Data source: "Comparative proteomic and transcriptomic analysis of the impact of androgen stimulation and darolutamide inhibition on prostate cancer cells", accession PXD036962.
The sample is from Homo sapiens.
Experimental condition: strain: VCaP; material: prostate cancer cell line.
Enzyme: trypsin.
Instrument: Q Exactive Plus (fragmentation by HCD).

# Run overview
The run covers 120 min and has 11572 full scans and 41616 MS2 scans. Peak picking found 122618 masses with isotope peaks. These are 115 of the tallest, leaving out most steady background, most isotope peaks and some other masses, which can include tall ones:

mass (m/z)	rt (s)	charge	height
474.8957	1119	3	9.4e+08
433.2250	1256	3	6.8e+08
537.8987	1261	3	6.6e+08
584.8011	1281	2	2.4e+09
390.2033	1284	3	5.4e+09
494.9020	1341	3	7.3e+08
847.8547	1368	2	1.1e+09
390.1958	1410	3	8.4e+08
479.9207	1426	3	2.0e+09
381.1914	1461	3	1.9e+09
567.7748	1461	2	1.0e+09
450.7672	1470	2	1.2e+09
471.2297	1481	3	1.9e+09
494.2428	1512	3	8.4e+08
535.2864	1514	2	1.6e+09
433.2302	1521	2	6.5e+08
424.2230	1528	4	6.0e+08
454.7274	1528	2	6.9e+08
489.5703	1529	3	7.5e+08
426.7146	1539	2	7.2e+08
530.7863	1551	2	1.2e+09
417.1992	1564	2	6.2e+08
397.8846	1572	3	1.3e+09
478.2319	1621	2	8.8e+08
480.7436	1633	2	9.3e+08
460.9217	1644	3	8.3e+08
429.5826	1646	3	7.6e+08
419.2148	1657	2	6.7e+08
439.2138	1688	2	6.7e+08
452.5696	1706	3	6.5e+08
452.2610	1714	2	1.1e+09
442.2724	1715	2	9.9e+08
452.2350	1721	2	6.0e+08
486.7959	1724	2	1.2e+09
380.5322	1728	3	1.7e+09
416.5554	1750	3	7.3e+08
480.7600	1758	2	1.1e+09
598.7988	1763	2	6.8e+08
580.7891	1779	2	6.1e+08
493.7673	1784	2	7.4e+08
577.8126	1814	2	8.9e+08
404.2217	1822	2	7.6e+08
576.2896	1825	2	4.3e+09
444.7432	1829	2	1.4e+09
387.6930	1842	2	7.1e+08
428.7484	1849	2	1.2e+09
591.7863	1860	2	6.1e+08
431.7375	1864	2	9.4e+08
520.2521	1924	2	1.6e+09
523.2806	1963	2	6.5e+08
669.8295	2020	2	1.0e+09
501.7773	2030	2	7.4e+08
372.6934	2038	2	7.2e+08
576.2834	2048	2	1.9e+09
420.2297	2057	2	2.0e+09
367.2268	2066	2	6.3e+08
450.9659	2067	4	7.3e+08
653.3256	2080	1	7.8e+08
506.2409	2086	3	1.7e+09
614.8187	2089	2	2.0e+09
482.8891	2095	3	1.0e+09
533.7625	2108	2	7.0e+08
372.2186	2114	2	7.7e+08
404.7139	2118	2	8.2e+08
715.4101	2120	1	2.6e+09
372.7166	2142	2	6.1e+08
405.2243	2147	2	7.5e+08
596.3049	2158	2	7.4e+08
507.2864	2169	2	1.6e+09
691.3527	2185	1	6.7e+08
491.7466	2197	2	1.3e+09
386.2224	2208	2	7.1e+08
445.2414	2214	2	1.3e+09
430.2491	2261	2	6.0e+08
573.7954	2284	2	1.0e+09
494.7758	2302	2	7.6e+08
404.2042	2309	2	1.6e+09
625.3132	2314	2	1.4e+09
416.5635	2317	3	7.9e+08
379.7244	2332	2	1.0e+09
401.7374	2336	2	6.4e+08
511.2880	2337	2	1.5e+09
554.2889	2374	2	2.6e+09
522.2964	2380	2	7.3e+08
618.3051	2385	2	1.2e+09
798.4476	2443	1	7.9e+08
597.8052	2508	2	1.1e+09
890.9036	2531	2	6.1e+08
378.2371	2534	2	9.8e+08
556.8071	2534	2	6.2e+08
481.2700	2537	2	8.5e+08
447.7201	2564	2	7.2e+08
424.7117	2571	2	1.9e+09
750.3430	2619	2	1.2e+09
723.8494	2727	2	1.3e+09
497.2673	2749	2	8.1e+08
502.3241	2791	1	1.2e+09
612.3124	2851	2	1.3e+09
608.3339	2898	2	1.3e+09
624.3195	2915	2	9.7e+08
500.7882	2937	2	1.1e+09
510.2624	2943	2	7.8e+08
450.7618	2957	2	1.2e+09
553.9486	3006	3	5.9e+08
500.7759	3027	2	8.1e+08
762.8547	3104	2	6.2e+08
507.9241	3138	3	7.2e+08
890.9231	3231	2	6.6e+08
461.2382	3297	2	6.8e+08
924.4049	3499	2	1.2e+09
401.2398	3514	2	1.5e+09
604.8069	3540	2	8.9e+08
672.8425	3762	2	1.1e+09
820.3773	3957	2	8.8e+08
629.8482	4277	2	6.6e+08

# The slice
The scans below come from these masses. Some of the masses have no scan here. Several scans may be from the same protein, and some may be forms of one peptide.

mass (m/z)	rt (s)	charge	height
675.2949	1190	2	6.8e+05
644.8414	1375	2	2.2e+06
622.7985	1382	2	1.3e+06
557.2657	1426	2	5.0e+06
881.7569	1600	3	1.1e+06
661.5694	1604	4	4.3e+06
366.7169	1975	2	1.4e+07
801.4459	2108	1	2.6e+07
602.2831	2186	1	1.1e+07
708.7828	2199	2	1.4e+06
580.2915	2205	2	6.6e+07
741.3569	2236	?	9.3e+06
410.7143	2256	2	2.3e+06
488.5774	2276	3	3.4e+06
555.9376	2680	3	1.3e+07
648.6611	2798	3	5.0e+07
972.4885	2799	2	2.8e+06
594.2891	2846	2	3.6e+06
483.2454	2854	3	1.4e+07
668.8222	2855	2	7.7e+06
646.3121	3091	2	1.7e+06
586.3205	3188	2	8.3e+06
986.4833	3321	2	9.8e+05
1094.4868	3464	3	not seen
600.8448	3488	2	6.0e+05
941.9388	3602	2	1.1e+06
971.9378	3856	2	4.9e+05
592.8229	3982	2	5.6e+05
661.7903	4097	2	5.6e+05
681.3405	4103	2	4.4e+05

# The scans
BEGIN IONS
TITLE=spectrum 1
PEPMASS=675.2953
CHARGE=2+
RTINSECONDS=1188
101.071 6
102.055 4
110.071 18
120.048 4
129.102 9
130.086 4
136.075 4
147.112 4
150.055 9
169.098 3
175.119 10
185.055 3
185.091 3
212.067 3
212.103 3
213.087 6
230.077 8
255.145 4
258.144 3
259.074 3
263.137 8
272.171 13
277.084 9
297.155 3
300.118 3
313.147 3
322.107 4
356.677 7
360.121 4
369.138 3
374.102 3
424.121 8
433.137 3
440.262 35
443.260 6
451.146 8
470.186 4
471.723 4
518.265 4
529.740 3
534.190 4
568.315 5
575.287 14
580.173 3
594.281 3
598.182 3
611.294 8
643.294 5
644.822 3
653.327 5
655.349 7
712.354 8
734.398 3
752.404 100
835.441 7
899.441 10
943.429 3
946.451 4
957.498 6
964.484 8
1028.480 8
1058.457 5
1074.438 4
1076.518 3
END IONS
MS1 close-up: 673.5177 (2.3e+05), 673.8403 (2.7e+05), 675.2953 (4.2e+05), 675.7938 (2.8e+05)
Suggested sequence: SSM(+15.99)EM(+15.99)PSQPAPR [99%]
Marked peaks: 752.404 (y7); 440.262 (y4); 272.171 (y2); 899.441 (y8); 175.119 (y1); 277.084 (internal-M(+15.99)E); 451.146 (b4); 964.484 (y9-CH4SO); 1028.480 (y9); 424.121 (internal-M(+15.99)EM(+15.99)); 835.441 (y8-CH4SO); 655.349 (y6); 101.071 (Imm-Q); 643.294 (parent-CH4SO++); 568.315 (y5); 255.145 (y2-NH3); 322.107 (b3); 102.055 (Imm-E); 598.182 (b5); 297.155 (internal-QPA); 313.147 (internal-PSQ); 259.074 (internal-M(+15.99)E-H2O); 185.091 (internal-PS); 580.173 (b5-H2O); 433.137 (b4-H2O); 169.098 (internal-PA); 734.398 (y7-H2O)

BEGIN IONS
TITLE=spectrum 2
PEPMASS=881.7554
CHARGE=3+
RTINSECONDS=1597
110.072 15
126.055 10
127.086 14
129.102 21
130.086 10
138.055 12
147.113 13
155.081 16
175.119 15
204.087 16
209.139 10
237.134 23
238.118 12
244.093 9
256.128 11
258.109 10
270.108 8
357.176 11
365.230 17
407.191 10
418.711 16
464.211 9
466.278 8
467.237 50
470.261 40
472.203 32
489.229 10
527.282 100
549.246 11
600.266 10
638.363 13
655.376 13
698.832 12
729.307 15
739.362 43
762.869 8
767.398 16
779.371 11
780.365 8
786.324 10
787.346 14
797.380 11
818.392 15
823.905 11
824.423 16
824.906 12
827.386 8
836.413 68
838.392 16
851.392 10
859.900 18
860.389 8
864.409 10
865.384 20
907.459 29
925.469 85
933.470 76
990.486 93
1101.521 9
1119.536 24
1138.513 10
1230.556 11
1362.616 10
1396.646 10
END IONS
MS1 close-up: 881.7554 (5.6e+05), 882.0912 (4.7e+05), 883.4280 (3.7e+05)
Suggested sequence: KHVTTAEGTPGTTDQEGPPPDGPPEK [99%]
Marked peaks: 527.282 (y5); 990.486 (y10); 925.469 (b9); 933.470 (y9); 836.413 (y8); 467.237 (y9++); 739.362 (y7); 470.261 (y4); 472.203 (internal-PGTTD); 907.459 (b9-H2O); 1119.536 (y11); 237.134 (internal-HV); 129.102 (y1-H2O); 859.900 (y17++); 365.230 (b3); 824.423 (b8); 418.711 (y8++); 767.398 (b7); 155.081 (internal-PG); 818.392 (y8-H2O); 110.072 (Imm-H); 127.086 (internal-PG-CO); 147.113 (y1); 638.363 (b6); 238.118 (internal-GTP-H2O); 698.832 (b14++); 256.128 (internal-GTP); 1230.556 (y12-NH3); 357.176 (internal-TPGT); 851.392 (y17-NH3++); 130.086 (y1-NH3); 407.191 (internal-PPPD); 1362.616 (y13); 209.139 (internal-HV-CO); 600.266 (internal-PGTTDQ); 258.109 (internal-QE); 1396.646 (b14); 1101.521 (y11-H2O); 464.211 (internal-PPPDG); 244.093 (internal-DQ); 270.108 (internal-PDG); 466.278 (b4); 762.869 (b15++); 827.386 (b16++)

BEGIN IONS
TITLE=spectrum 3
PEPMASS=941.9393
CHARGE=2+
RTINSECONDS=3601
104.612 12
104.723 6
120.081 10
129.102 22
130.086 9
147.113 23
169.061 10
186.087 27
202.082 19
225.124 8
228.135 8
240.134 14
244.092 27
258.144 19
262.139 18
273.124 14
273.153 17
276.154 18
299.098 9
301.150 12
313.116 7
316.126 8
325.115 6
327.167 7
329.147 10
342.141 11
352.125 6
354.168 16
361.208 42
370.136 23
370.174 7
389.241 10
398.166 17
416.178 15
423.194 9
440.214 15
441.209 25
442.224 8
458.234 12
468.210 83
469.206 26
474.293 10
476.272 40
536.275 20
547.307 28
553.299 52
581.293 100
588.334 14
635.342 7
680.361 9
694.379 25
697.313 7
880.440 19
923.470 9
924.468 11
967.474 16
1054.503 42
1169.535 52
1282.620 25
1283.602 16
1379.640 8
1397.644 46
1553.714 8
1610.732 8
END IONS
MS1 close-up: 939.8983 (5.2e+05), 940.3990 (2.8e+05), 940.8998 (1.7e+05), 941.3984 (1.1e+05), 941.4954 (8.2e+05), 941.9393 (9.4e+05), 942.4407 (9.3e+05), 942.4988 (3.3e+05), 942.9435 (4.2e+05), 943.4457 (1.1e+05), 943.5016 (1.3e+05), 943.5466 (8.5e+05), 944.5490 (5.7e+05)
Suggested sequence: ANSGGVDLDSSGEFASIEK [98%]
Marked peaks: 1169.535 (y11); 1397.644 (y13); 1054.503 (y10); 476.272 (y4); 547.307 (y5); 186.087 (b2); 469.206 (b6-NH3); 694.379 (y6); 1282.620 (y12); 147.113 (y1); 370.136 (b5-NH3); 129.102 (y1-H2O); 202.082 (internal-NS); 880.440 (y8); 258.144 (y2-H2O); 276.154 (y2); 967.474 (y9); 273.124 (b3); 301.150 (internal-SGGV); 169.061 (b2-NH3); 329.147 (internal-GGVD); 120.081 (Imm-F); 389.241 (y3); 130.086 (y1-NH3); 316.126 (internal-NSGG); 1553.714 (y15); 1610.732 (y16); 1379.640 (y13-H2O); 697.313 (b8-NH3); 313.116 (b4-NH3)

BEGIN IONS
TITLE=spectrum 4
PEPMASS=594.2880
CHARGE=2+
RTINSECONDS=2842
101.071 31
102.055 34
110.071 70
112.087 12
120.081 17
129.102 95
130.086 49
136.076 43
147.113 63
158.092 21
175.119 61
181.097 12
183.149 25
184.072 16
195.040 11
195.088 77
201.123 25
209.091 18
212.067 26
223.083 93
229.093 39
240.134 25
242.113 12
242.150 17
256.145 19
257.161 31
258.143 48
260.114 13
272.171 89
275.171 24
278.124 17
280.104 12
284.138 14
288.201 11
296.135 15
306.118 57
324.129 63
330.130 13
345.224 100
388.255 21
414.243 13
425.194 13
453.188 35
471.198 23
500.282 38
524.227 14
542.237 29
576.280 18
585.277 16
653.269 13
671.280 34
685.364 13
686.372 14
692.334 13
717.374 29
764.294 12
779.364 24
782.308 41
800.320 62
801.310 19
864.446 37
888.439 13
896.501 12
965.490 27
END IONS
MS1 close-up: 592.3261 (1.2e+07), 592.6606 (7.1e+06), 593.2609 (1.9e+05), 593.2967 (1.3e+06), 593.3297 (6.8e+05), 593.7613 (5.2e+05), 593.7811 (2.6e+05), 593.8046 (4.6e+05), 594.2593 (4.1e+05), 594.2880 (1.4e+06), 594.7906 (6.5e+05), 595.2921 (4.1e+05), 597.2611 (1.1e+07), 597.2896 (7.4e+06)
Suggested sequence: (+27.99)-GHTFAEELQK [90%]
Marked peaks: 129.102 (y1-H2O); 223.083 (b2); 195.088 (a2); 110.071 (Imm-H); 147.113 (y1); 324.129 (b3); 800.320 (b7); 306.118 (b3-H2O); 130.086 (y1-NH3); 258.143 (y2-NH3); 782.308 (b7-H2O); 864.446 (y7); 453.188 (b4-H2O); 671.280 (b6); 102.055 (Imm-E); 257.161 (y2-H2O); 101.071 (Imm-Q); 717.374 (y6); 542.237 (b5); 965.490 (y8); 275.171 (y2); 471.198 (b4); 388.255 (y3); 120.081 (Imm-F); 242.150 (internal-LQ); 585.277 (parent-H2O++); 296.135 (a3); 524.227 (b5-H2O); 653.269 (b6-H2O); 330.130 (internal-AEE)

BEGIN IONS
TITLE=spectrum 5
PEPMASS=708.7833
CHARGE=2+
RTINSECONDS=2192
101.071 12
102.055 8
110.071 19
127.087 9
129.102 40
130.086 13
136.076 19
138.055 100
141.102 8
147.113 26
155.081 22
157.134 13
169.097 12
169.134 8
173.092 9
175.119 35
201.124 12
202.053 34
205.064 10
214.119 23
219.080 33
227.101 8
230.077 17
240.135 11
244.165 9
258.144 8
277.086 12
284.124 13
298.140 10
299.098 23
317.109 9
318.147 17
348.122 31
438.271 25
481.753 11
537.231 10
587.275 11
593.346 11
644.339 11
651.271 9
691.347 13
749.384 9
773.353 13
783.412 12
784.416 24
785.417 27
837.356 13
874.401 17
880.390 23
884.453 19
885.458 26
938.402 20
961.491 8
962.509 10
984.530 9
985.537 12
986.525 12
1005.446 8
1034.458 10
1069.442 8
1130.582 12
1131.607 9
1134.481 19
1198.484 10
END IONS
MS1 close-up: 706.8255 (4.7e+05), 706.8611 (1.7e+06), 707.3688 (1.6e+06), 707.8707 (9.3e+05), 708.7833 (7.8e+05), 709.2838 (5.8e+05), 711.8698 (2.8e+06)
Suggested sequence: AM(+15.99)EMTWNNM(+15.99)EK [99%]
Marked peaks: 129.102 (y1-H2O); 219.080 (b2); 348.122 (b3); 147.113 (y1); 155.081 (b2-CH4SO); 938.402 (y7); 1134.481 (y9-CH4SO); 874.401 (y7-CH4SO); 284.124 (b3-CH4SO); 130.086 (y1-NH3); 773.353 (y6-CH4SO); 837.356 (y6); 587.275 (y5-CH4SO); 1198.484 (y9); 537.231 (y4); 651.271 (y5); 258.144 (y2-H2O); 1069.442 (y8); 1005.446 (y8-CH4SO); 102.055 (Imm-E)

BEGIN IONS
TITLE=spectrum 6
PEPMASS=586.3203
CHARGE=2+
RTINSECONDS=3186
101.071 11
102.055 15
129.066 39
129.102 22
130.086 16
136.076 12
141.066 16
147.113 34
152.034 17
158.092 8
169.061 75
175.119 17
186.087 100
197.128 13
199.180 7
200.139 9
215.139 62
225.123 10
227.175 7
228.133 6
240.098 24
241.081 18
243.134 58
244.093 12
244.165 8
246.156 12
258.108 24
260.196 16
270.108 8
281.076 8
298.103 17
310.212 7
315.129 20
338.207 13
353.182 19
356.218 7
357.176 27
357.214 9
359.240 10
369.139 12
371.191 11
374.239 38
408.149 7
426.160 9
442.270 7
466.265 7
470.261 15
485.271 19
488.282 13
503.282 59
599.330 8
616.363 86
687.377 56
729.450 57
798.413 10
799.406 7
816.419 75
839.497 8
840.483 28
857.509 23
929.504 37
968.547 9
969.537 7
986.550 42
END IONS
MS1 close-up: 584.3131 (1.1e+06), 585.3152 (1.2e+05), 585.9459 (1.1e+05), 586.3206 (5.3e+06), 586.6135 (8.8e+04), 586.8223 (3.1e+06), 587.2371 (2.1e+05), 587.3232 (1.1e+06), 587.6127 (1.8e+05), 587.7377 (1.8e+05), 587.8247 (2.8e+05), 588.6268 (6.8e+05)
Suggested sequence: GQEQLLENIK [99%]
Marked peaks: 186.087 (b2); 616.363 (y5); 169.061 (b2-NH3); 215.139 (internal-LE-CO); 503.282 (y4); 243.134 (internal-LE); 729.450 (y6); 986.550 (y8); 374.239 (y3); 147.113 (y1); 840.483 (y7-NH3); 357.176 (internal-LEN); 240.098 (internal-QE-H2O); 258.108 (internal-QE); 857.509 (y7); 129.102 (y1-H2O); 315.129 (b3); 485.271 (y4-H2O); 353.182 (internal-EQL-H2O); 298.103 (b3-NH3); 130.086 (y1-NH3); 260.196 (y2); 470.261 (internal-LLEN); 102.055 (Imm-E); 338.207 (internal-LLE-H2O); 244.093 (internal-EN); 371.191 (internal-EQL); 101.071 (Imm-Q); 225.123 (internal-LE-H2O); 357.214 (y3-NH3); 968.547 (y8-H2O); 200.139 (internal-NI-CO); 426.160 (b4-NH3); 158.092 (a2); 839.497 (y7-H2O); 227.175 (internal-LL); 199.180 (internal-LL-CO); 356.218 (internal-LLE); 228.133 (internal-NI)

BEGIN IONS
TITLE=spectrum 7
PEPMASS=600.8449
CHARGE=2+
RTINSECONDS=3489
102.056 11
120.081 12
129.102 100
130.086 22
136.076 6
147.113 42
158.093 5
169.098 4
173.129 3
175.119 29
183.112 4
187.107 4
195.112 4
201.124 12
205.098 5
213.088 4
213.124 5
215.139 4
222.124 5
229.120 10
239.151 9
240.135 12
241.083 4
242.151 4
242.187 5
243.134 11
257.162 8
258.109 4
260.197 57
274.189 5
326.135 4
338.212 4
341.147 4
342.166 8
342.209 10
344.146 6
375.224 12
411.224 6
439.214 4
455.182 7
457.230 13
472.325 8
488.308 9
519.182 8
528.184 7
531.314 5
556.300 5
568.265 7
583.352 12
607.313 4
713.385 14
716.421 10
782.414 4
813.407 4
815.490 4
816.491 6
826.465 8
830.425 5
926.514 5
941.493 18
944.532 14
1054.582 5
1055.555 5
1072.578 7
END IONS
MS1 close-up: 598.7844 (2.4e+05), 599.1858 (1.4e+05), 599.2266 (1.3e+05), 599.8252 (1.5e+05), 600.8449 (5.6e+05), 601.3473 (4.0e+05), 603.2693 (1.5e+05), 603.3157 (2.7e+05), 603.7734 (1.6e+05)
Suggested sequence: KQEVDILDLK [99%]
Marked peaks: 129.102 (y1-H2O); 260.197 (y2); 147.113 (y1); 130.086 (y1-NH3); 941.493 (b8); 944.532 (y8); 713.385 (b6); 457.230 (internal-EVDI); 240.135 (b2-NH3); 375.224 (y3); 102.056 (Imm-E); 716.421 (y6); 488.308 (y4); 239.151 (b2-H2O); 257.162 (b2); 826.465 (b7); 1072.578 (y9); 344.146 (internal-EVD); 1054.582 (b9); 1055.555 (y9-NH3); 242.187 (y2-H2O); 926.514 (y8-H2O); 815.490 (y7); 326.135 (internal-EVD-H2O)

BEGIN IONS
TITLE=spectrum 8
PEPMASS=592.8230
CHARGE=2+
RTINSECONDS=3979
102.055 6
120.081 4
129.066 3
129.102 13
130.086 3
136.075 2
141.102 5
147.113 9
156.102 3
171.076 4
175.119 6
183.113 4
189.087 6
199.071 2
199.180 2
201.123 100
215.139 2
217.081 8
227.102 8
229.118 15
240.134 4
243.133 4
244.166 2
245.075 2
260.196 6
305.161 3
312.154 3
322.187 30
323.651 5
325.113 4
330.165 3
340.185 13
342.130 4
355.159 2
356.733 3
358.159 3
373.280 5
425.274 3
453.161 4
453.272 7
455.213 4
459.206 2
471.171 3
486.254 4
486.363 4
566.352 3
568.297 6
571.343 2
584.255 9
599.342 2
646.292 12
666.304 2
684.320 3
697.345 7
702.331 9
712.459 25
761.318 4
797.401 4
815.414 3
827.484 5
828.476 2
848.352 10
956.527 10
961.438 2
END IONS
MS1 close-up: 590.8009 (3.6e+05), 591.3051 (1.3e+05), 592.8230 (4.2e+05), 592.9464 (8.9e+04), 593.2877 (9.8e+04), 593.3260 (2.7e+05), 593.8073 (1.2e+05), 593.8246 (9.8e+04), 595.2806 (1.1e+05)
Suggested sequence: DIEDPELIIK [99%]
Marked peaks: 201.123 (a2); 712.459 (y6); 229.118 (b2); 129.102 (y1-H2O); 340.185 (internal-PEL); 956.527 (y8); 147.113 (y1); 217.081 (internal-ED-CO); 227.102 (internal-PE); 453.272 (internal-PELI); 260.196 (y2); 102.055 (Imm-E); 373.280 (y3); 827.484 (y7); 455.213 (internal-IEDP); 486.363 (y4); 243.133 (internal-IE); 342.130 (internal-EDP); 130.086 (y1-NH3); 330.165 (a3); 358.159 (b3); 566.352 (internal-PELII); 471.171 (internal-EDPE); 356.733 (y6++); 245.075 (internal-ED); 215.139 (internal-IE-CO)

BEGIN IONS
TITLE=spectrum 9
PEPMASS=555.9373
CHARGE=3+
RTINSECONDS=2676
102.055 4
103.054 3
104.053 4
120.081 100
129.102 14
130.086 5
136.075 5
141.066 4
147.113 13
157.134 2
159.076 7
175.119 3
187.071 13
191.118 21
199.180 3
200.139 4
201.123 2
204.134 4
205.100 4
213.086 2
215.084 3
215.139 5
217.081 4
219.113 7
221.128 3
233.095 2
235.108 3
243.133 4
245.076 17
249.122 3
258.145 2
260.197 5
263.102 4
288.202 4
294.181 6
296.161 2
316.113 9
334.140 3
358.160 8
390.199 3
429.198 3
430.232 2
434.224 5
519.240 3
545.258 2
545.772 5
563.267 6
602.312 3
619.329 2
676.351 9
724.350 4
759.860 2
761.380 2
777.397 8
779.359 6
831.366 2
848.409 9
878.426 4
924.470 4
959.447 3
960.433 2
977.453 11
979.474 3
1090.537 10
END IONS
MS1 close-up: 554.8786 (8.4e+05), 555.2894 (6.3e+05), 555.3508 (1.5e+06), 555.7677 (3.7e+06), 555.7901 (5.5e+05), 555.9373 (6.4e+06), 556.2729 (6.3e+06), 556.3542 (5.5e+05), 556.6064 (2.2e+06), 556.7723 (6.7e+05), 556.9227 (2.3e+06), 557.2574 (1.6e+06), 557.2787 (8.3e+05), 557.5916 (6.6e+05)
Suggested sequence: FADEILESNKENEK [99%]
Marked peaks: 120.081 (Imm-F); 191.118 (a2); 245.076 (internal-DE); 129.102 (y1-H2O); 147.113 (y1); 187.071 (internal-AD); 977.453 (y8); 1090.537 (y9); 848.409 (y7); 316.113 (internal-ADE); 358.160 (internal-DEI); 159.076 (internal-AD-CO); 219.113 (b2); 130.086 (y1-NH3); 215.139 (internal-EI-CO); 545.772 (y9++); 243.133 (internal-EI); 102.055 (Imm-E); 217.081 (internal-ES); 724.350 (y12++); 334.140 (b3); 390.199 (y3); 429.198 (internal-ADEI); 602.312 (y10++); 959.447 (y8-H2O); 519.240 (y4); 960.433 (y8-NH3); 761.380 (y6); 258.145 (y2-H2O); 759.860 (y13++)
Another precursor seems to contribute: MTVC(+57.02)LETEK [z=2] - 233.095 (b2); 619.329 (y5); 779.359 (y6); 878.426 (y7); 979.474 (y8)

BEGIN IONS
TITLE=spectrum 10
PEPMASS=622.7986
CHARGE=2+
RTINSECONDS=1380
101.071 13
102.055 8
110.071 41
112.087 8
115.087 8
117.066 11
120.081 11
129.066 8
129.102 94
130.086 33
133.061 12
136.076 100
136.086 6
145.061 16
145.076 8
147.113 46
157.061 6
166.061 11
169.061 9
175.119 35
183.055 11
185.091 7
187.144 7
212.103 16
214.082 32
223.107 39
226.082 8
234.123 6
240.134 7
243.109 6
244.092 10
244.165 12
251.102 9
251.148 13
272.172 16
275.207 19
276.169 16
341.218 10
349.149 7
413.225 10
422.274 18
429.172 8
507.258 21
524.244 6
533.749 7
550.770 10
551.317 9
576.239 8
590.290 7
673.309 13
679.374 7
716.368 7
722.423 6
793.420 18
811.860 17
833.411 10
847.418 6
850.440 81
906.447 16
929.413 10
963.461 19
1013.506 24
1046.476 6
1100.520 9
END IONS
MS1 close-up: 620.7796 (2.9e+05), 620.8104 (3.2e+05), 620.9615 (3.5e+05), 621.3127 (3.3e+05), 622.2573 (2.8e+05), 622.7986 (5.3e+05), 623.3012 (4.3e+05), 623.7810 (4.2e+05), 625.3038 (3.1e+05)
Suggested sequence: GSSYGNQEFKK [99%]
Marked peaks: 136.076 (Imm-Y); 129.102 (y1-H2O); 850.440 (y7); 147.113 (y1); 223.107 (internal-SY-CO); 130.086 (y1-NH3); 214.082 (b3-H2O); 1013.506 (y8); 507.258 (y8++); 275.207 (y2); 793.420 (y6); 422.274 (y3); 145.061 (b2); 276.169 (internal-FK); 101.071 (Imm-Q); 117.066 (a2); 120.081 (Imm-F); 833.411 (y7-NH3); 550.770 (y9++); 551.317 (y4); 1100.520 (y9); 251.102 (internal-SY); 102.055 (Imm-E); 429.172 (internal-GNQE); 679.374 (y5); 243.109 (internal-NQ)

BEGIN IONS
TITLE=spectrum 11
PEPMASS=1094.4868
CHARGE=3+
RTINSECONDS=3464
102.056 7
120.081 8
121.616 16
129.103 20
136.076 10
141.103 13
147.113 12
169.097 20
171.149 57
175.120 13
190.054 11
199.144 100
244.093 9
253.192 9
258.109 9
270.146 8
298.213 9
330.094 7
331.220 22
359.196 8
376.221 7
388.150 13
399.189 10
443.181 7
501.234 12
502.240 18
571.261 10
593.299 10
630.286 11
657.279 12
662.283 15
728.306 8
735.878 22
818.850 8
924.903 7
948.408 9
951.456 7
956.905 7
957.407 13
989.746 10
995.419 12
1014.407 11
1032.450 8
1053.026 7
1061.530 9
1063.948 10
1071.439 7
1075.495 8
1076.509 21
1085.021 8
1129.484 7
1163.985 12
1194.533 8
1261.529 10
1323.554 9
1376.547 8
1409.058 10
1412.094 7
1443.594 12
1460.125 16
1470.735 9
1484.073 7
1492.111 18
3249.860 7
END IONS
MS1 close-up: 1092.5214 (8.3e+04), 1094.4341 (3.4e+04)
Suggested sequence: VVVPATEEEAEVDEFPTDGEM(+15.99)SAQEEDRR with an M+1 precursor [90%]
Marked peaks: 199.144 (b2); 171.149 (a2); 331.220 (y2); 1492.111 (y26++); 1460.125 (y26-CH4SO++); 662.283 (y11++); 957.407 (y16++ iso1); 175.120 (y1); 1163.985 (y20++); 1443.594 (y25++); 630.286 (y11-CH4SO++); 1014.407 (y17++); 1063.948 (y18++); 399.189 (internal-PATE); 1323.554 (y11); 298.213 (b3); 120.081 (Imm-F); 818.850 (y14++); 270.146 (internal-PAT); 956.905 (y16++); 924.903 (y16-CH4SO++); 102.056 (Imm-E)

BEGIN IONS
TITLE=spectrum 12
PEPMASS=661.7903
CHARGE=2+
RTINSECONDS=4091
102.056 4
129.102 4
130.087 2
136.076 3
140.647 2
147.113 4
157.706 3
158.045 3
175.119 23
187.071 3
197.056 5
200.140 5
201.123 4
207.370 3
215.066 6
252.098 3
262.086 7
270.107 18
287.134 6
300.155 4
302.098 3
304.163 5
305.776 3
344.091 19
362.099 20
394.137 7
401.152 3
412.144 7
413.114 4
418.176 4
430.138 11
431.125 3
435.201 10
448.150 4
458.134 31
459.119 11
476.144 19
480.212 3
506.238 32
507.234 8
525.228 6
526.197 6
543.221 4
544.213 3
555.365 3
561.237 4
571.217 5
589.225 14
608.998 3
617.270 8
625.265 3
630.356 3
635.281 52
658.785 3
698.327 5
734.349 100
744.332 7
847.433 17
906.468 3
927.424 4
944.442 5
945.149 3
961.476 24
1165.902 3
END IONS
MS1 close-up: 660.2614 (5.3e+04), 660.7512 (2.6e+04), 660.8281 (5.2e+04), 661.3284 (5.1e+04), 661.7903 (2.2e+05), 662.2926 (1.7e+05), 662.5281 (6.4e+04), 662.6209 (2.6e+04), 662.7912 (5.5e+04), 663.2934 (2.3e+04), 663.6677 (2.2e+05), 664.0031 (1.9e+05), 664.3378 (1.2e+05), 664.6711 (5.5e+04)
Suggested sequence: (+27.99)-EGM(+15.99)NIVEAMER [85%] / other [15%]
Marked peaks: 734.349 (y6); 635.281 (y5); 506.238 (y4); 458.134 (b4-H2O); 961.476 (y8); 175.119 (y1); 362.099 (b3); 344.091 (b3-H2O); 476.144 (b4); 847.433 (y7); 589.225 (b5); 459.119 (b4-NH3); 435.201 (y3); 617.270 (y5-H2O); 262.086 (internal-M(+15.99)N); 412.144 (b4-CH4SO); 215.066 (b2); 287.134 (y2-NH3); 525.228 (b5-CH4SO); 944.442 (y8-NH3); 304.163 (y2); 571.217 (b5-H2O); 197.056 (b2-H2O); 102.056 (Imm-E); 300.155 (internal-VEA); 561.237 (a5); 418.176 (y3-NH3); 448.150 (a4); 187.071 (a2); 158.045 (b1)

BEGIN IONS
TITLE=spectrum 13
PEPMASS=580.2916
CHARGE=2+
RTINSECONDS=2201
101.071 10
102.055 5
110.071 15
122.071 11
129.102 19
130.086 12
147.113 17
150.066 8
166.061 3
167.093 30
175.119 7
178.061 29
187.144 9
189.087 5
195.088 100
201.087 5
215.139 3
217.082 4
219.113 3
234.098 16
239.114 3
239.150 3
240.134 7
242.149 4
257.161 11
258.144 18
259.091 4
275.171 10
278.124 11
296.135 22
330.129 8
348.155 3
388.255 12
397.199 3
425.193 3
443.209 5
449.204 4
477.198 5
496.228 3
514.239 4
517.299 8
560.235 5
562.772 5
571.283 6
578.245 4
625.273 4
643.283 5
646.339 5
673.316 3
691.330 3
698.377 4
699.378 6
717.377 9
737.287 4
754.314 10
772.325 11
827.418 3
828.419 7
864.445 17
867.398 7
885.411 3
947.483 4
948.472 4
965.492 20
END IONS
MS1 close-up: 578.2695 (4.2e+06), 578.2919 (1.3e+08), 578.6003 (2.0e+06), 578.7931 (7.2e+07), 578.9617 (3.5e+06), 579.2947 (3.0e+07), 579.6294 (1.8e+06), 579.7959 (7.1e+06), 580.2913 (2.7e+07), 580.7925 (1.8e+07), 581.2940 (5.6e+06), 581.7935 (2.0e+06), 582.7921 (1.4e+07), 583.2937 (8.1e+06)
Against scan 4, the neutral mass is about 27.99 Da lighter. The peaks in common include that scan's y1, y2, y3, y6, y7 and y8. Moved by the same mass: scan 4's b2 to 195.088, b3 to 296.135, b5 to 514.239, b6 to 643.283, b7 to 772.325.
Suggested sequence: GHTFAEELQK [99%]
Marked peaks: 195.088 (b2); 167.093 (a2); 296.135 (b3); 965.492 (y8); 129.102 (y1-H2O); 258.144 (y2-NH3); 147.113 (y1); 864.445 (y7); 110.071 (Imm-H); 388.255 (y3); 130.086 (y1-NH3); 772.325 (b7); 257.161 (y2-H2O); 278.124 (b3-H2O); 754.314 (b7-H2O); 275.171 (y2); 101.071 (Imm-Q); 717.377 (y6); 330.129 (internal-AEE); 517.299 (y4); 867.398 (b8-H2O); 571.283 (parent-H2O++); 646.339 (y5); 477.198 (internal-FAEE); 201.087 (internal-AE); 643.283 (b6); 102.055 (Imm-E); 625.273 (b6-H2O); 242.149 (internal-LQ); 259.091 (internal-EE); 514.239 (b5); 948.472 (y8-NH3); 449.204 (internal-TFAE); 947.483 (y8-H2O); 425.193 (b4-H2O); 239.114 (internal-HT); 496.228 (b5-H2O); 885.411 (b8); 219.113 (internal-FA); 348.155 (internal-FAE)

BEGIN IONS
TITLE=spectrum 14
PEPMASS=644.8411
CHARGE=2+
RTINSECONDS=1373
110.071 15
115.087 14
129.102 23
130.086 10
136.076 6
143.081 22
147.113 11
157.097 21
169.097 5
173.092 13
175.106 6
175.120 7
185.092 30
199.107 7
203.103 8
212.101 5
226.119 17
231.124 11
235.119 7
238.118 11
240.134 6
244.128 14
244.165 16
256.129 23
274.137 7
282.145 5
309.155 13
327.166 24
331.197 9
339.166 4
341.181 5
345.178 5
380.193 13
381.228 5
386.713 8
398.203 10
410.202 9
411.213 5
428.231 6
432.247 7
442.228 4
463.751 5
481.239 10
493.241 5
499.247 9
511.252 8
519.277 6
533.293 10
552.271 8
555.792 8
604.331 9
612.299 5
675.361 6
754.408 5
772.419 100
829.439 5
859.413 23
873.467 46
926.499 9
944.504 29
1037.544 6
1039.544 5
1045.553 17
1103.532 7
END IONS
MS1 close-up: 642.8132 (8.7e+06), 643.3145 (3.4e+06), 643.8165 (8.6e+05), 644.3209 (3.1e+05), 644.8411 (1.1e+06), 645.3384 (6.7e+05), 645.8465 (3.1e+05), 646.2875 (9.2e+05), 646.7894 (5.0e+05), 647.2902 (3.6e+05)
Suggested sequence: AATTATPAATTSPK [99%]
Marked peaks: 772.419 (y8); 873.467 (y9); 185.092 (internal-SP); 944.504 (y10); 327.166 (b4-H2O); 129.102 (y1-H2O); 256.129 (internal-ATT-H2O); 143.081 (b2); 157.097 (internal-SP-CO); 1045.553 (y11); 226.119 (b3-H2O); 244.165 (y2); 244.128 (b3); 115.087 (a2); 173.092 (internal-AT); 147.113 (y1); 398.203 (b5-H2O); 130.086 (y1-NH3); 533.293 (y5); 604.331 (y6); 926.499 (y10-H2O); 331.197 (y3); 499.247 (b6-H2O); 386.713 (y8++); 203.103 (internal-TT); 199.107 (internal-TP); 432.247 (y4); 274.137 (internal-ATT); 175.106 (internal-TT-CO); 675.361 (y7); 240.134 (internal-PAA); 428.231 (y9-H2O++); 345.178 (b4); 341.181 (internal-ATPA); 754.408 (y8-H2O); 169.097 (internal-PA); 463.751 (y10-H2O++); 442.228 (internal-PAATT)

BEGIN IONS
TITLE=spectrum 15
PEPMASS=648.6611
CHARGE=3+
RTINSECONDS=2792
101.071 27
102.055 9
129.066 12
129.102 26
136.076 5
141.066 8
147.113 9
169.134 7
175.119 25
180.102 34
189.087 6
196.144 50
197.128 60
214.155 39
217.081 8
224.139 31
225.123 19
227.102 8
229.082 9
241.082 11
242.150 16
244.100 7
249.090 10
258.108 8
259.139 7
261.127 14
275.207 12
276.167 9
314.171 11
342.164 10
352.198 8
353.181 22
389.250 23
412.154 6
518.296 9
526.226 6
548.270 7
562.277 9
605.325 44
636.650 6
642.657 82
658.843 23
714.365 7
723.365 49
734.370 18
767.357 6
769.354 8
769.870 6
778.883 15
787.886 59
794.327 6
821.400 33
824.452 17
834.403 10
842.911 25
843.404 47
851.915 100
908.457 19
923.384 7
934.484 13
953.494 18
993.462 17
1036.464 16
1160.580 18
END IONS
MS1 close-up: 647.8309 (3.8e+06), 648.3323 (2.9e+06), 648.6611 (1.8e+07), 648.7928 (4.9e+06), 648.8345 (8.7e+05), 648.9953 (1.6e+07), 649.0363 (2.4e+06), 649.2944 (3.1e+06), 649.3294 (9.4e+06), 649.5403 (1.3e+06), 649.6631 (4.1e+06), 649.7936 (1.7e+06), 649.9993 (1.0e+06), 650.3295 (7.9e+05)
Suggested sequence: QLQEERPELSESELTR [99%]
Marked peaks: 851.915 (y14++); 642.657 (parent-H2O+++); 787.886 (y13++); 723.365 (y12++); 843.404 (y14-NH3++); 605.325 (y5); 214.155 (a2); 821.400 (y7); 224.139 (b2-H2O); 101.071 (a1); 842.911 (y14-H2O++); 175.119 (y1); 658.843 (y11++); 389.250 (y3); 353.181 (b3-NH3); 908.457 (y15++); 225.123 (b2-NH3); 1160.580 (y10); 734.370 (y6); 993.462 (b8-NH3); 242.150 (b2); 778.883 (y13-H2O++); 934.484 (y8); 102.055 (Imm-E); 276.167 (y2); 518.296 (y4); 217.081 (internal-SE); 227.102 (internal-PE); 769.354 (b13-H2O++); 258.108 (internal-QE); 352.198 (b3-H2O); 714.365 (y12-H2O++); 259.139 (y2-NH3); 189.087 (internal-SE-CO)

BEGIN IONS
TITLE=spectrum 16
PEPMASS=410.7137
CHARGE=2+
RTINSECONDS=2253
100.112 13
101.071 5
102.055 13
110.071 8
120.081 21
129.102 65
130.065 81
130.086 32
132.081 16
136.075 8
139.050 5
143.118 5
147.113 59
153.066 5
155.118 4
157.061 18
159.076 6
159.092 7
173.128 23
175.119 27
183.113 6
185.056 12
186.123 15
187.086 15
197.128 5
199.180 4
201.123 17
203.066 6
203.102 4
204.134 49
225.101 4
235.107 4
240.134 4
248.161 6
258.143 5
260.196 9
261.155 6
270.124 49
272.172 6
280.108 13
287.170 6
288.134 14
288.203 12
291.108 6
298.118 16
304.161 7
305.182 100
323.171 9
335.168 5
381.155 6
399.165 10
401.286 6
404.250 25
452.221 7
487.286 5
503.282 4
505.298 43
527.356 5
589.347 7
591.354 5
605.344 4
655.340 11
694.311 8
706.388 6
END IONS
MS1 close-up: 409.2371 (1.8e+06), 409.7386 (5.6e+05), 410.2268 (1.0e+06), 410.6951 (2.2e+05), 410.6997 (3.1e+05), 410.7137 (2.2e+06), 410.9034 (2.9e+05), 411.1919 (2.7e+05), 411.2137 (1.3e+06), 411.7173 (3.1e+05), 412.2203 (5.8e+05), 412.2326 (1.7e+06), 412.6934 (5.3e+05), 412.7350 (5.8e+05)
Suggested sequence: EWTVTGK [99%]
Marked peaks: 305.182 (y3); 129.102 (y1-H2O); 147.113 (y1); 204.134 (y2); 505.298 (y5); 130.086 (y1-NH3); 404.250 (y4); 298.118 (b2-H2O); 186.123 (y2-H2O); 288.134 (a2); 102.055 (a1); 399.165 (b3-H2O); 159.092 (Imm-W); 287.170 (y3-H2O); 258.143 (internal-VTG); 487.286 (y5-H2O); 240.134 (internal-VTG-H2O)

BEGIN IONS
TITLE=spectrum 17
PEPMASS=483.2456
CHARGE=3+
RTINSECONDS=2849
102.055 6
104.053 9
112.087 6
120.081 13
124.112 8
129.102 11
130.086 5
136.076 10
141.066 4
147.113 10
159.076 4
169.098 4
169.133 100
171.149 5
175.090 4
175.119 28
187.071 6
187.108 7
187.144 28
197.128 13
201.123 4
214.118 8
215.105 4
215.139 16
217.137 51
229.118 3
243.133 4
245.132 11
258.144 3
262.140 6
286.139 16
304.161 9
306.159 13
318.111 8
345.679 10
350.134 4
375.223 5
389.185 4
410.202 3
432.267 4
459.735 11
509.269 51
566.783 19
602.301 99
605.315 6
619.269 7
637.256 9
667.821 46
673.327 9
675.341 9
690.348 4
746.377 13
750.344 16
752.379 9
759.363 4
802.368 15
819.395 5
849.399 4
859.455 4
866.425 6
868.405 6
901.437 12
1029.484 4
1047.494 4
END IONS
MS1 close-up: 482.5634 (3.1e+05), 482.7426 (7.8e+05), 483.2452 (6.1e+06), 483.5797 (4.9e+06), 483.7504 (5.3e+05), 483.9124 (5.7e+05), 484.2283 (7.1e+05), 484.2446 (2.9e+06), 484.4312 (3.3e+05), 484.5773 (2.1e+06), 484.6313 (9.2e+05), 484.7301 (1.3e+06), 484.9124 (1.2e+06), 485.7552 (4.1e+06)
Suggested sequence: LMADVVEEETRR [99%]
Marked peaks: 602.301 (y10++); 509.269 (y8++); 217.137 (a2); 667.821 (y11++); 175.119 (y1); 566.783 (y9++); 286.139 (internal-ADV); 802.368 (y6-NH3); 901.437 (y7-NH3); 245.132 (b2); 459.735 (y7++); 345.679 (y5++); 104.053 (Imm-M); 673.327 (y5-NH3); 318.111 (internal-MAD); 187.108 (internal-DV-CO); 187.071 (internal-AD); 102.055 (Imm-E); 112.087 (Imm-R-NH3); 819.395 (y6); 215.105 (internal-DV); 432.267 (y3); 201.123 (internal-VE-CO); 690.348 (y5); 159.076 (internal-AD-CO); 410.202 (y6++); 229.118 (internal-VE)

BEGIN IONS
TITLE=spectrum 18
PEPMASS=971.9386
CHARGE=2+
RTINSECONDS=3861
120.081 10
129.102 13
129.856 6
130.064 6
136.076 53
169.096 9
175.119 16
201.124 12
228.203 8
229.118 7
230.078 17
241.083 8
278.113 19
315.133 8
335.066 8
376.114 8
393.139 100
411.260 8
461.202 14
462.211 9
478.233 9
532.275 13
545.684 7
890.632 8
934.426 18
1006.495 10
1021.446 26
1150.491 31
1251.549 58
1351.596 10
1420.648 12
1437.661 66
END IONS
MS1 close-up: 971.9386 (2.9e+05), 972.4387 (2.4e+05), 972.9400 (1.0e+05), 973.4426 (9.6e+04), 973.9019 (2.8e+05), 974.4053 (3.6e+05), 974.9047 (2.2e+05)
Suggested sequence: YNDISVTESSWEEVER [99%]
Marked peaks: 393.139 (b3); 1437.661 (y12); 1251.549 (y10); 136.076 (Imm-Y); 1150.491 (y9); 1021.446 (y8); 278.113 (b2); 934.426 (y7); 230.078 (internal-ND); 175.119 (y1); 532.275 (y4); 201.124 (internal-IS); 376.114 (b3-NH3); 229.118 (internal-DI)

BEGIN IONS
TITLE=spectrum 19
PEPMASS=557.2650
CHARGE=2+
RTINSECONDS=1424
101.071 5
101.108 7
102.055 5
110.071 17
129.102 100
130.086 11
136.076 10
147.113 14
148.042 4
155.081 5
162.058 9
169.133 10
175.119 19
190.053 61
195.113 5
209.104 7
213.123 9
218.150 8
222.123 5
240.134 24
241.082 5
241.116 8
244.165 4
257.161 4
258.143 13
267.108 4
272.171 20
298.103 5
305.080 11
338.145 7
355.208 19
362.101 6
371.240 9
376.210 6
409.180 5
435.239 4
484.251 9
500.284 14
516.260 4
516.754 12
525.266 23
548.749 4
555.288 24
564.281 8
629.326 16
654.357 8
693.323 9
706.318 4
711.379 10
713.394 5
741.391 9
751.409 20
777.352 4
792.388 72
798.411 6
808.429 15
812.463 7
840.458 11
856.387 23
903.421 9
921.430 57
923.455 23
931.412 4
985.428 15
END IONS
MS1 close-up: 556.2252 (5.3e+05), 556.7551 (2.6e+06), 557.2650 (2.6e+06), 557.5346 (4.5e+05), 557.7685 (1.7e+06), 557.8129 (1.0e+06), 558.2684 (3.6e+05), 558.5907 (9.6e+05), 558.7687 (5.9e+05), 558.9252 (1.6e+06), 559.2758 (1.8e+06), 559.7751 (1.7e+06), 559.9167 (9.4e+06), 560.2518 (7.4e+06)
Suggested sequence: KEYEEIM(+15.99)R [99%]
Marked peaks: 792.388 (y6-CH4SO); 921.430 (y7-CH4SO); 240.134 (b2-H2O); 856.387 (y6); 525.266 (parent-CH4SO++); 175.119 (y1); 629.326 (y5-CH4SO); 985.428 (y7); 500.284 (y4-CH4SO); 258.143 (b2); 136.076 (Imm-Y); 693.323 (y5); 371.240 (y3-CH4SO); 564.281 (y4); 241.116 (b2-NH3); 101.108 (a1); 102.055 (Imm-E); 435.239 (y3); 548.749 (parent-NH3++)

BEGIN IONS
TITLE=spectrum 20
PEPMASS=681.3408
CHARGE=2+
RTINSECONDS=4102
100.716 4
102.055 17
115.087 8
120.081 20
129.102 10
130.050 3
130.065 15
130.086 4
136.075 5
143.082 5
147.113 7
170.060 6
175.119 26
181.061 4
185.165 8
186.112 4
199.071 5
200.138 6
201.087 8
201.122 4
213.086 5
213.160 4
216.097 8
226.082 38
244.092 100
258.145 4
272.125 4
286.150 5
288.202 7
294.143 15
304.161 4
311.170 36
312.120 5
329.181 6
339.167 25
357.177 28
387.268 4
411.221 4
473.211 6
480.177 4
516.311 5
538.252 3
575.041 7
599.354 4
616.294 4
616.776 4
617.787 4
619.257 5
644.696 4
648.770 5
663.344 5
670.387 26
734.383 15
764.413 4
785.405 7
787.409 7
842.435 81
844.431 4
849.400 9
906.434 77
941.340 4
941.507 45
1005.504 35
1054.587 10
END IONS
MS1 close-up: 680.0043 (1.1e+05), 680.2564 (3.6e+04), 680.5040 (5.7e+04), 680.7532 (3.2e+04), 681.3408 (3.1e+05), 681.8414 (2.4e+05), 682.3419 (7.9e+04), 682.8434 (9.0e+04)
Suggested sequence: ENIVGDAM(+15.99)EVLR [99%]
Marked peaks: 244.092 (b2); 842.435 (y8-CH4SO); 906.434 (y8); 941.507 (y9-CH4SO); 226.082 (b2-H2O); 1005.504 (y9); 357.177 (b3); 175.119 (y1); 670.387 (y6-CH4SO); 339.167 (b3-H2O); 102.055 (a1); 734.383 (y6); 1054.587 (y10-CH4SO); 849.400 (y7); 216.097 (a2); 185.165 (internal-IV-CO); 288.202 (y2); 329.181 (a3); 663.344 (y5); 516.311 (y4); 387.268 (y3); 599.354 (y5-CH4SO); 272.125 (internal-VGD); 213.160 (internal-IV)

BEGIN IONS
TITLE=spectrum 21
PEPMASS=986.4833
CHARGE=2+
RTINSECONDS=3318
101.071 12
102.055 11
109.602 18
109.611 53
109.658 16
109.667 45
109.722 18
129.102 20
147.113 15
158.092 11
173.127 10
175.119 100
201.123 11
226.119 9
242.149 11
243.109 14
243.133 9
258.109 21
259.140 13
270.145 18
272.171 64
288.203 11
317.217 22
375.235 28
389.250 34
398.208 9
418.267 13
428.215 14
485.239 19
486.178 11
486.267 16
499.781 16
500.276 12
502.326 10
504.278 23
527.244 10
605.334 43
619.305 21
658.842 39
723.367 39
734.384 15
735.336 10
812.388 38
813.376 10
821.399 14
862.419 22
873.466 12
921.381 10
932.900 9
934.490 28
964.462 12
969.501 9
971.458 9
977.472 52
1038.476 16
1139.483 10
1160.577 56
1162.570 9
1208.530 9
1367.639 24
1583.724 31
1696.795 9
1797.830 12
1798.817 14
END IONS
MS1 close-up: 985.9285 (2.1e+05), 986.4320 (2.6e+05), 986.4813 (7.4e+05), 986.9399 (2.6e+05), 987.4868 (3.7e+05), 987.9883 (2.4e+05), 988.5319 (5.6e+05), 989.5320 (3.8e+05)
Relative to scan 15, this peptide measures about 27.99 Da heavier. Recurring here: scan 15's y1, y3, y5, y7, y8, y10, y11++ and y12++. Shifted by that mass: scan 15's b2 to 270.145.
Suggested sequence: (+27.99)-QLQEERPELSESELTR [85%] / other [15%]
Marked peaks: 175.119 (y1); 1160.577 (y10); 977.472 (parent-H2O++); 605.334 (y5); 723.367 (y12++); 658.842 (y11++); 812.388 (b6); 389.250 (y3); 1583.724 (b13); 934.490 (y8); 1367.639 (b11); 258.109 (internal-QE); 270.145 (b2); 1038.476 (b8); 821.399 (y7); 259.140 (y2-NH3); 101.071 (Imm-Q); 500.276 (y4-H2O); 1797.830 (b15); 242.149 (a2); 158.092 (y1-NH3); 102.055 (Imm-E); 201.123 (internal-LS); 527.244 (b4); 173.127 (internal-LS-CO); 243.133 (internal-EL); 398.208 (b3); 1696.795 (b14)

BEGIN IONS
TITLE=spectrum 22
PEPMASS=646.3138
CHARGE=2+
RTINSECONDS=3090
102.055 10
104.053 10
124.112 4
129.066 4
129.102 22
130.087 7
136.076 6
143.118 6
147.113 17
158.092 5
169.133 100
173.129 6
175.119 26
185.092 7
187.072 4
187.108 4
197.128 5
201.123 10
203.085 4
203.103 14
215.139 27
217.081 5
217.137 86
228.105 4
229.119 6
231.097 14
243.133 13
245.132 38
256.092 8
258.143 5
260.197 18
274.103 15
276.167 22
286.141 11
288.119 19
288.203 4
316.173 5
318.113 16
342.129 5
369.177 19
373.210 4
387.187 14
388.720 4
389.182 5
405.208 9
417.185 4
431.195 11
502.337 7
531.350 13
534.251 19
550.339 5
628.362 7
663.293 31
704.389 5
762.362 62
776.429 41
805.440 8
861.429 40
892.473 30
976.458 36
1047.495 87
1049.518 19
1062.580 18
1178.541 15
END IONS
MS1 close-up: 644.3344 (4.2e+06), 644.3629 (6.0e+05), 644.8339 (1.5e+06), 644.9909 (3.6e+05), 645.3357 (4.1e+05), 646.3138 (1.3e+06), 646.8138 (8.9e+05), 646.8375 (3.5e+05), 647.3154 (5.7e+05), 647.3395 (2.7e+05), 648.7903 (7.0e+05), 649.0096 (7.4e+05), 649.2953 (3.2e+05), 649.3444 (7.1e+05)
Compared with scan 17, the neutral mass is about 156.10 Da lighter. The peaks in common include that scan's b2 and y1. Shifted by that mass: scan 17's y3 to 276.167 (y2 here), y5 to 534.251 (y4 here), y6 to 663.293 (y5 here).
Suggested sequence: LMADVVEEETR [99%]
Marked peaks: 1047.495 (y9); 217.137 (a2); 762.362 (y6); 861.429 (y7); 245.132 (b2); 976.458 (y8); 663.293 (y5); 175.119 (y1); 276.167 (y2); 534.251 (y4); 318.113 (internal-MAD); 1178.541 (y10); 286.141 (internal-ADV); 431.195 (b4); 102.055 (Imm-E); 201.123 (internal-VE-CO); 104.053 (Imm-M); 405.208 (y3); 229.119 (internal-VE); 316.173 (b3); 158.092 (y1-NH3); 187.072 (internal-AD); 203.085 (internal-MA)
Another precursor seems to contribute: TEGISTSDIITR [z=2] - 231.097 (b2); 288.119 (b3); 502.337 (y4); 704.389 (y6); 805.440 (y7); 892.473 (y8); 1062.580 (y10)

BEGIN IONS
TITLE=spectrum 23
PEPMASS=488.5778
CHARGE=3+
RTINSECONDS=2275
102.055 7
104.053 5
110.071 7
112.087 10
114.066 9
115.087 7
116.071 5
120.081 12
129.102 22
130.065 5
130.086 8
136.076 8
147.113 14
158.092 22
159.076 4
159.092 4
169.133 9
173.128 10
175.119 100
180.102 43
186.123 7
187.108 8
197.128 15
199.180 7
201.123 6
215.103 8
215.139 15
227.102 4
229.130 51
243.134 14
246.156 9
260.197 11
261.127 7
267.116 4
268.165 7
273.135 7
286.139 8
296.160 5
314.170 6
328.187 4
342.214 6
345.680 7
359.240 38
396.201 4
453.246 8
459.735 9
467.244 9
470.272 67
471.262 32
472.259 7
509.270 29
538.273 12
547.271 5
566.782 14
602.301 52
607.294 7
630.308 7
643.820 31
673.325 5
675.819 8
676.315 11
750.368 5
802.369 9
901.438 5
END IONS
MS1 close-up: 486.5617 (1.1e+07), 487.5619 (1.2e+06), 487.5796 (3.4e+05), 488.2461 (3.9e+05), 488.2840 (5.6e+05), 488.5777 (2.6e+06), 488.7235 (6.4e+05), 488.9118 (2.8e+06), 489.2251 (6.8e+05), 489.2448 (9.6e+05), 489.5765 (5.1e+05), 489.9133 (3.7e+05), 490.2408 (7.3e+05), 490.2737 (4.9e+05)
Against scan 17, the neutral mass is about 16.00 Da heavier. Recurring here: that scan's y1, y5++, y7++, y8++, y9++ and y10++. Shifted by that mass, divided by the ion's charge: scan 17's b2 to 261.127, y11++ to 675.819.
Suggested sequence: LM(+15.99)ADVVEEETRR [99%]
Marked peaks: 175.119 (y1); 602.301 (y10++); 643.820 (y11-CH4SO++); 509.270 (y8++); 158.092 (y1-NH3); 197.128 (b2-CH4SO); 566.782 (y9++); 676.315 (y11++ iso1); 112.087 (Imm-R-NH3); 467.244 (parent-CH4SO+++); 459.735 (y7++); 802.369 (y6-NH3); 286.139 (internal-ADV); 675.819 (y11++); 261.127 (b2); 102.055 (Imm-E); 268.165 (b3-CH4SO); 345.680 (y5++); 314.170 (internal-DVV); 901.438 (y7-NH3); 104.053 (Imm-M); 673.325 (y5-NH3); 328.187 (internal-VVE)

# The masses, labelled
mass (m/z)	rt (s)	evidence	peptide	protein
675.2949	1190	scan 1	SSM(+15.99)EM(+15.99)PSQPAPR	USP28
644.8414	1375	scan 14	AATTATPAATTSPK	RREB1
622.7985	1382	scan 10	GSSYGNQEFKK	AGPAT3
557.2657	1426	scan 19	KEYEEIM(+15.99)R	UBTF
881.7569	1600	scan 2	KHVTTAEGTPGTTDQEGPPPDGPPEK	ARID1A
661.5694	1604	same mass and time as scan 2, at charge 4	KHVTTAEGTPGTTDQEGPPPDGPPEK	ARID1A
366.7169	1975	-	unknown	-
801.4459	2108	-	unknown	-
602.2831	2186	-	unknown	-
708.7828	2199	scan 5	AM(+15.99)EMTWNNM(+15.99)EK	UBTF
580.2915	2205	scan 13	GHTFAEELQK	MMAB
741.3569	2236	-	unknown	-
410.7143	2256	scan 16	EWTVTGK	SPATS2
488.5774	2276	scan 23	LM(+15.99)ADVVEEETRR	DCP1A
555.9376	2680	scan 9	FADEILESNKENEK	LTN1
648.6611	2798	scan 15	QLQEERPELSESELTR	UBTF
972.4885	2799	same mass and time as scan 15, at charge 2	QLQEERPELSESELTR	UBTF
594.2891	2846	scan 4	(+27.99)-GHTFAEELQK	MMAB
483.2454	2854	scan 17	LMADVVEEETRR	DCP1A
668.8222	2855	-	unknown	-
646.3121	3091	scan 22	LMADVVEEETR	DCP1A
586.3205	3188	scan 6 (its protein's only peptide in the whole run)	GQEQLLENIK	HSF1 (rests on one peptide)
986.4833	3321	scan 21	(+27.99)-QLQEERPELSESELTR	UBTF
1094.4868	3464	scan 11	VVVPATEEEAEVDEFPTDGEM(+15.99)SAQEEDRR with an M+1 precursor	PES1
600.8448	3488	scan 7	KQEVDILDLK	KIF15
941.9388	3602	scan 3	ANSGGVDLDSSGEFASIEK	RREB1
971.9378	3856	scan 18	YNDISVTESSWEEVER	USP28
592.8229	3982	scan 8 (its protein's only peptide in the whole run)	DIEDPELIIK	TMEM63C (rests on one peptide)
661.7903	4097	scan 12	(+27.99)-EGM(+15.99)NIVEAMER	PPIA
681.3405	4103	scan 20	ENIVGDAM(+15.99)EVLR	HERC4

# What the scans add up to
- Scans 1 and 18: 2 peptides of Ubiquitin carboxyl-terminal hydrolase 28 (USP28, Q96RU2). These scans cover residues 520-531 and 616-631 of its 1077 residues.
- Scans 3 and 14: 2 peptides of Ras-responsive element-binding protein 1 (RREB1, Q92766). These scans cover residues 1111-1124 and 1165-1183 of its 1687 residues.
- Scans 5, 15, 19 and 21: 3 peptides of Nucleolar transcription factor 1 (UBTF, P17480). These scans cover residues 254-261, 424-439 and 514-524 of its 764 residues.
- Scans 17, 22 and 23: 2 peptides of mRNA-decapping enzyme 1A (DCP1A, Q9NPI6). These scans cover residues 121-132 of its 582 residues.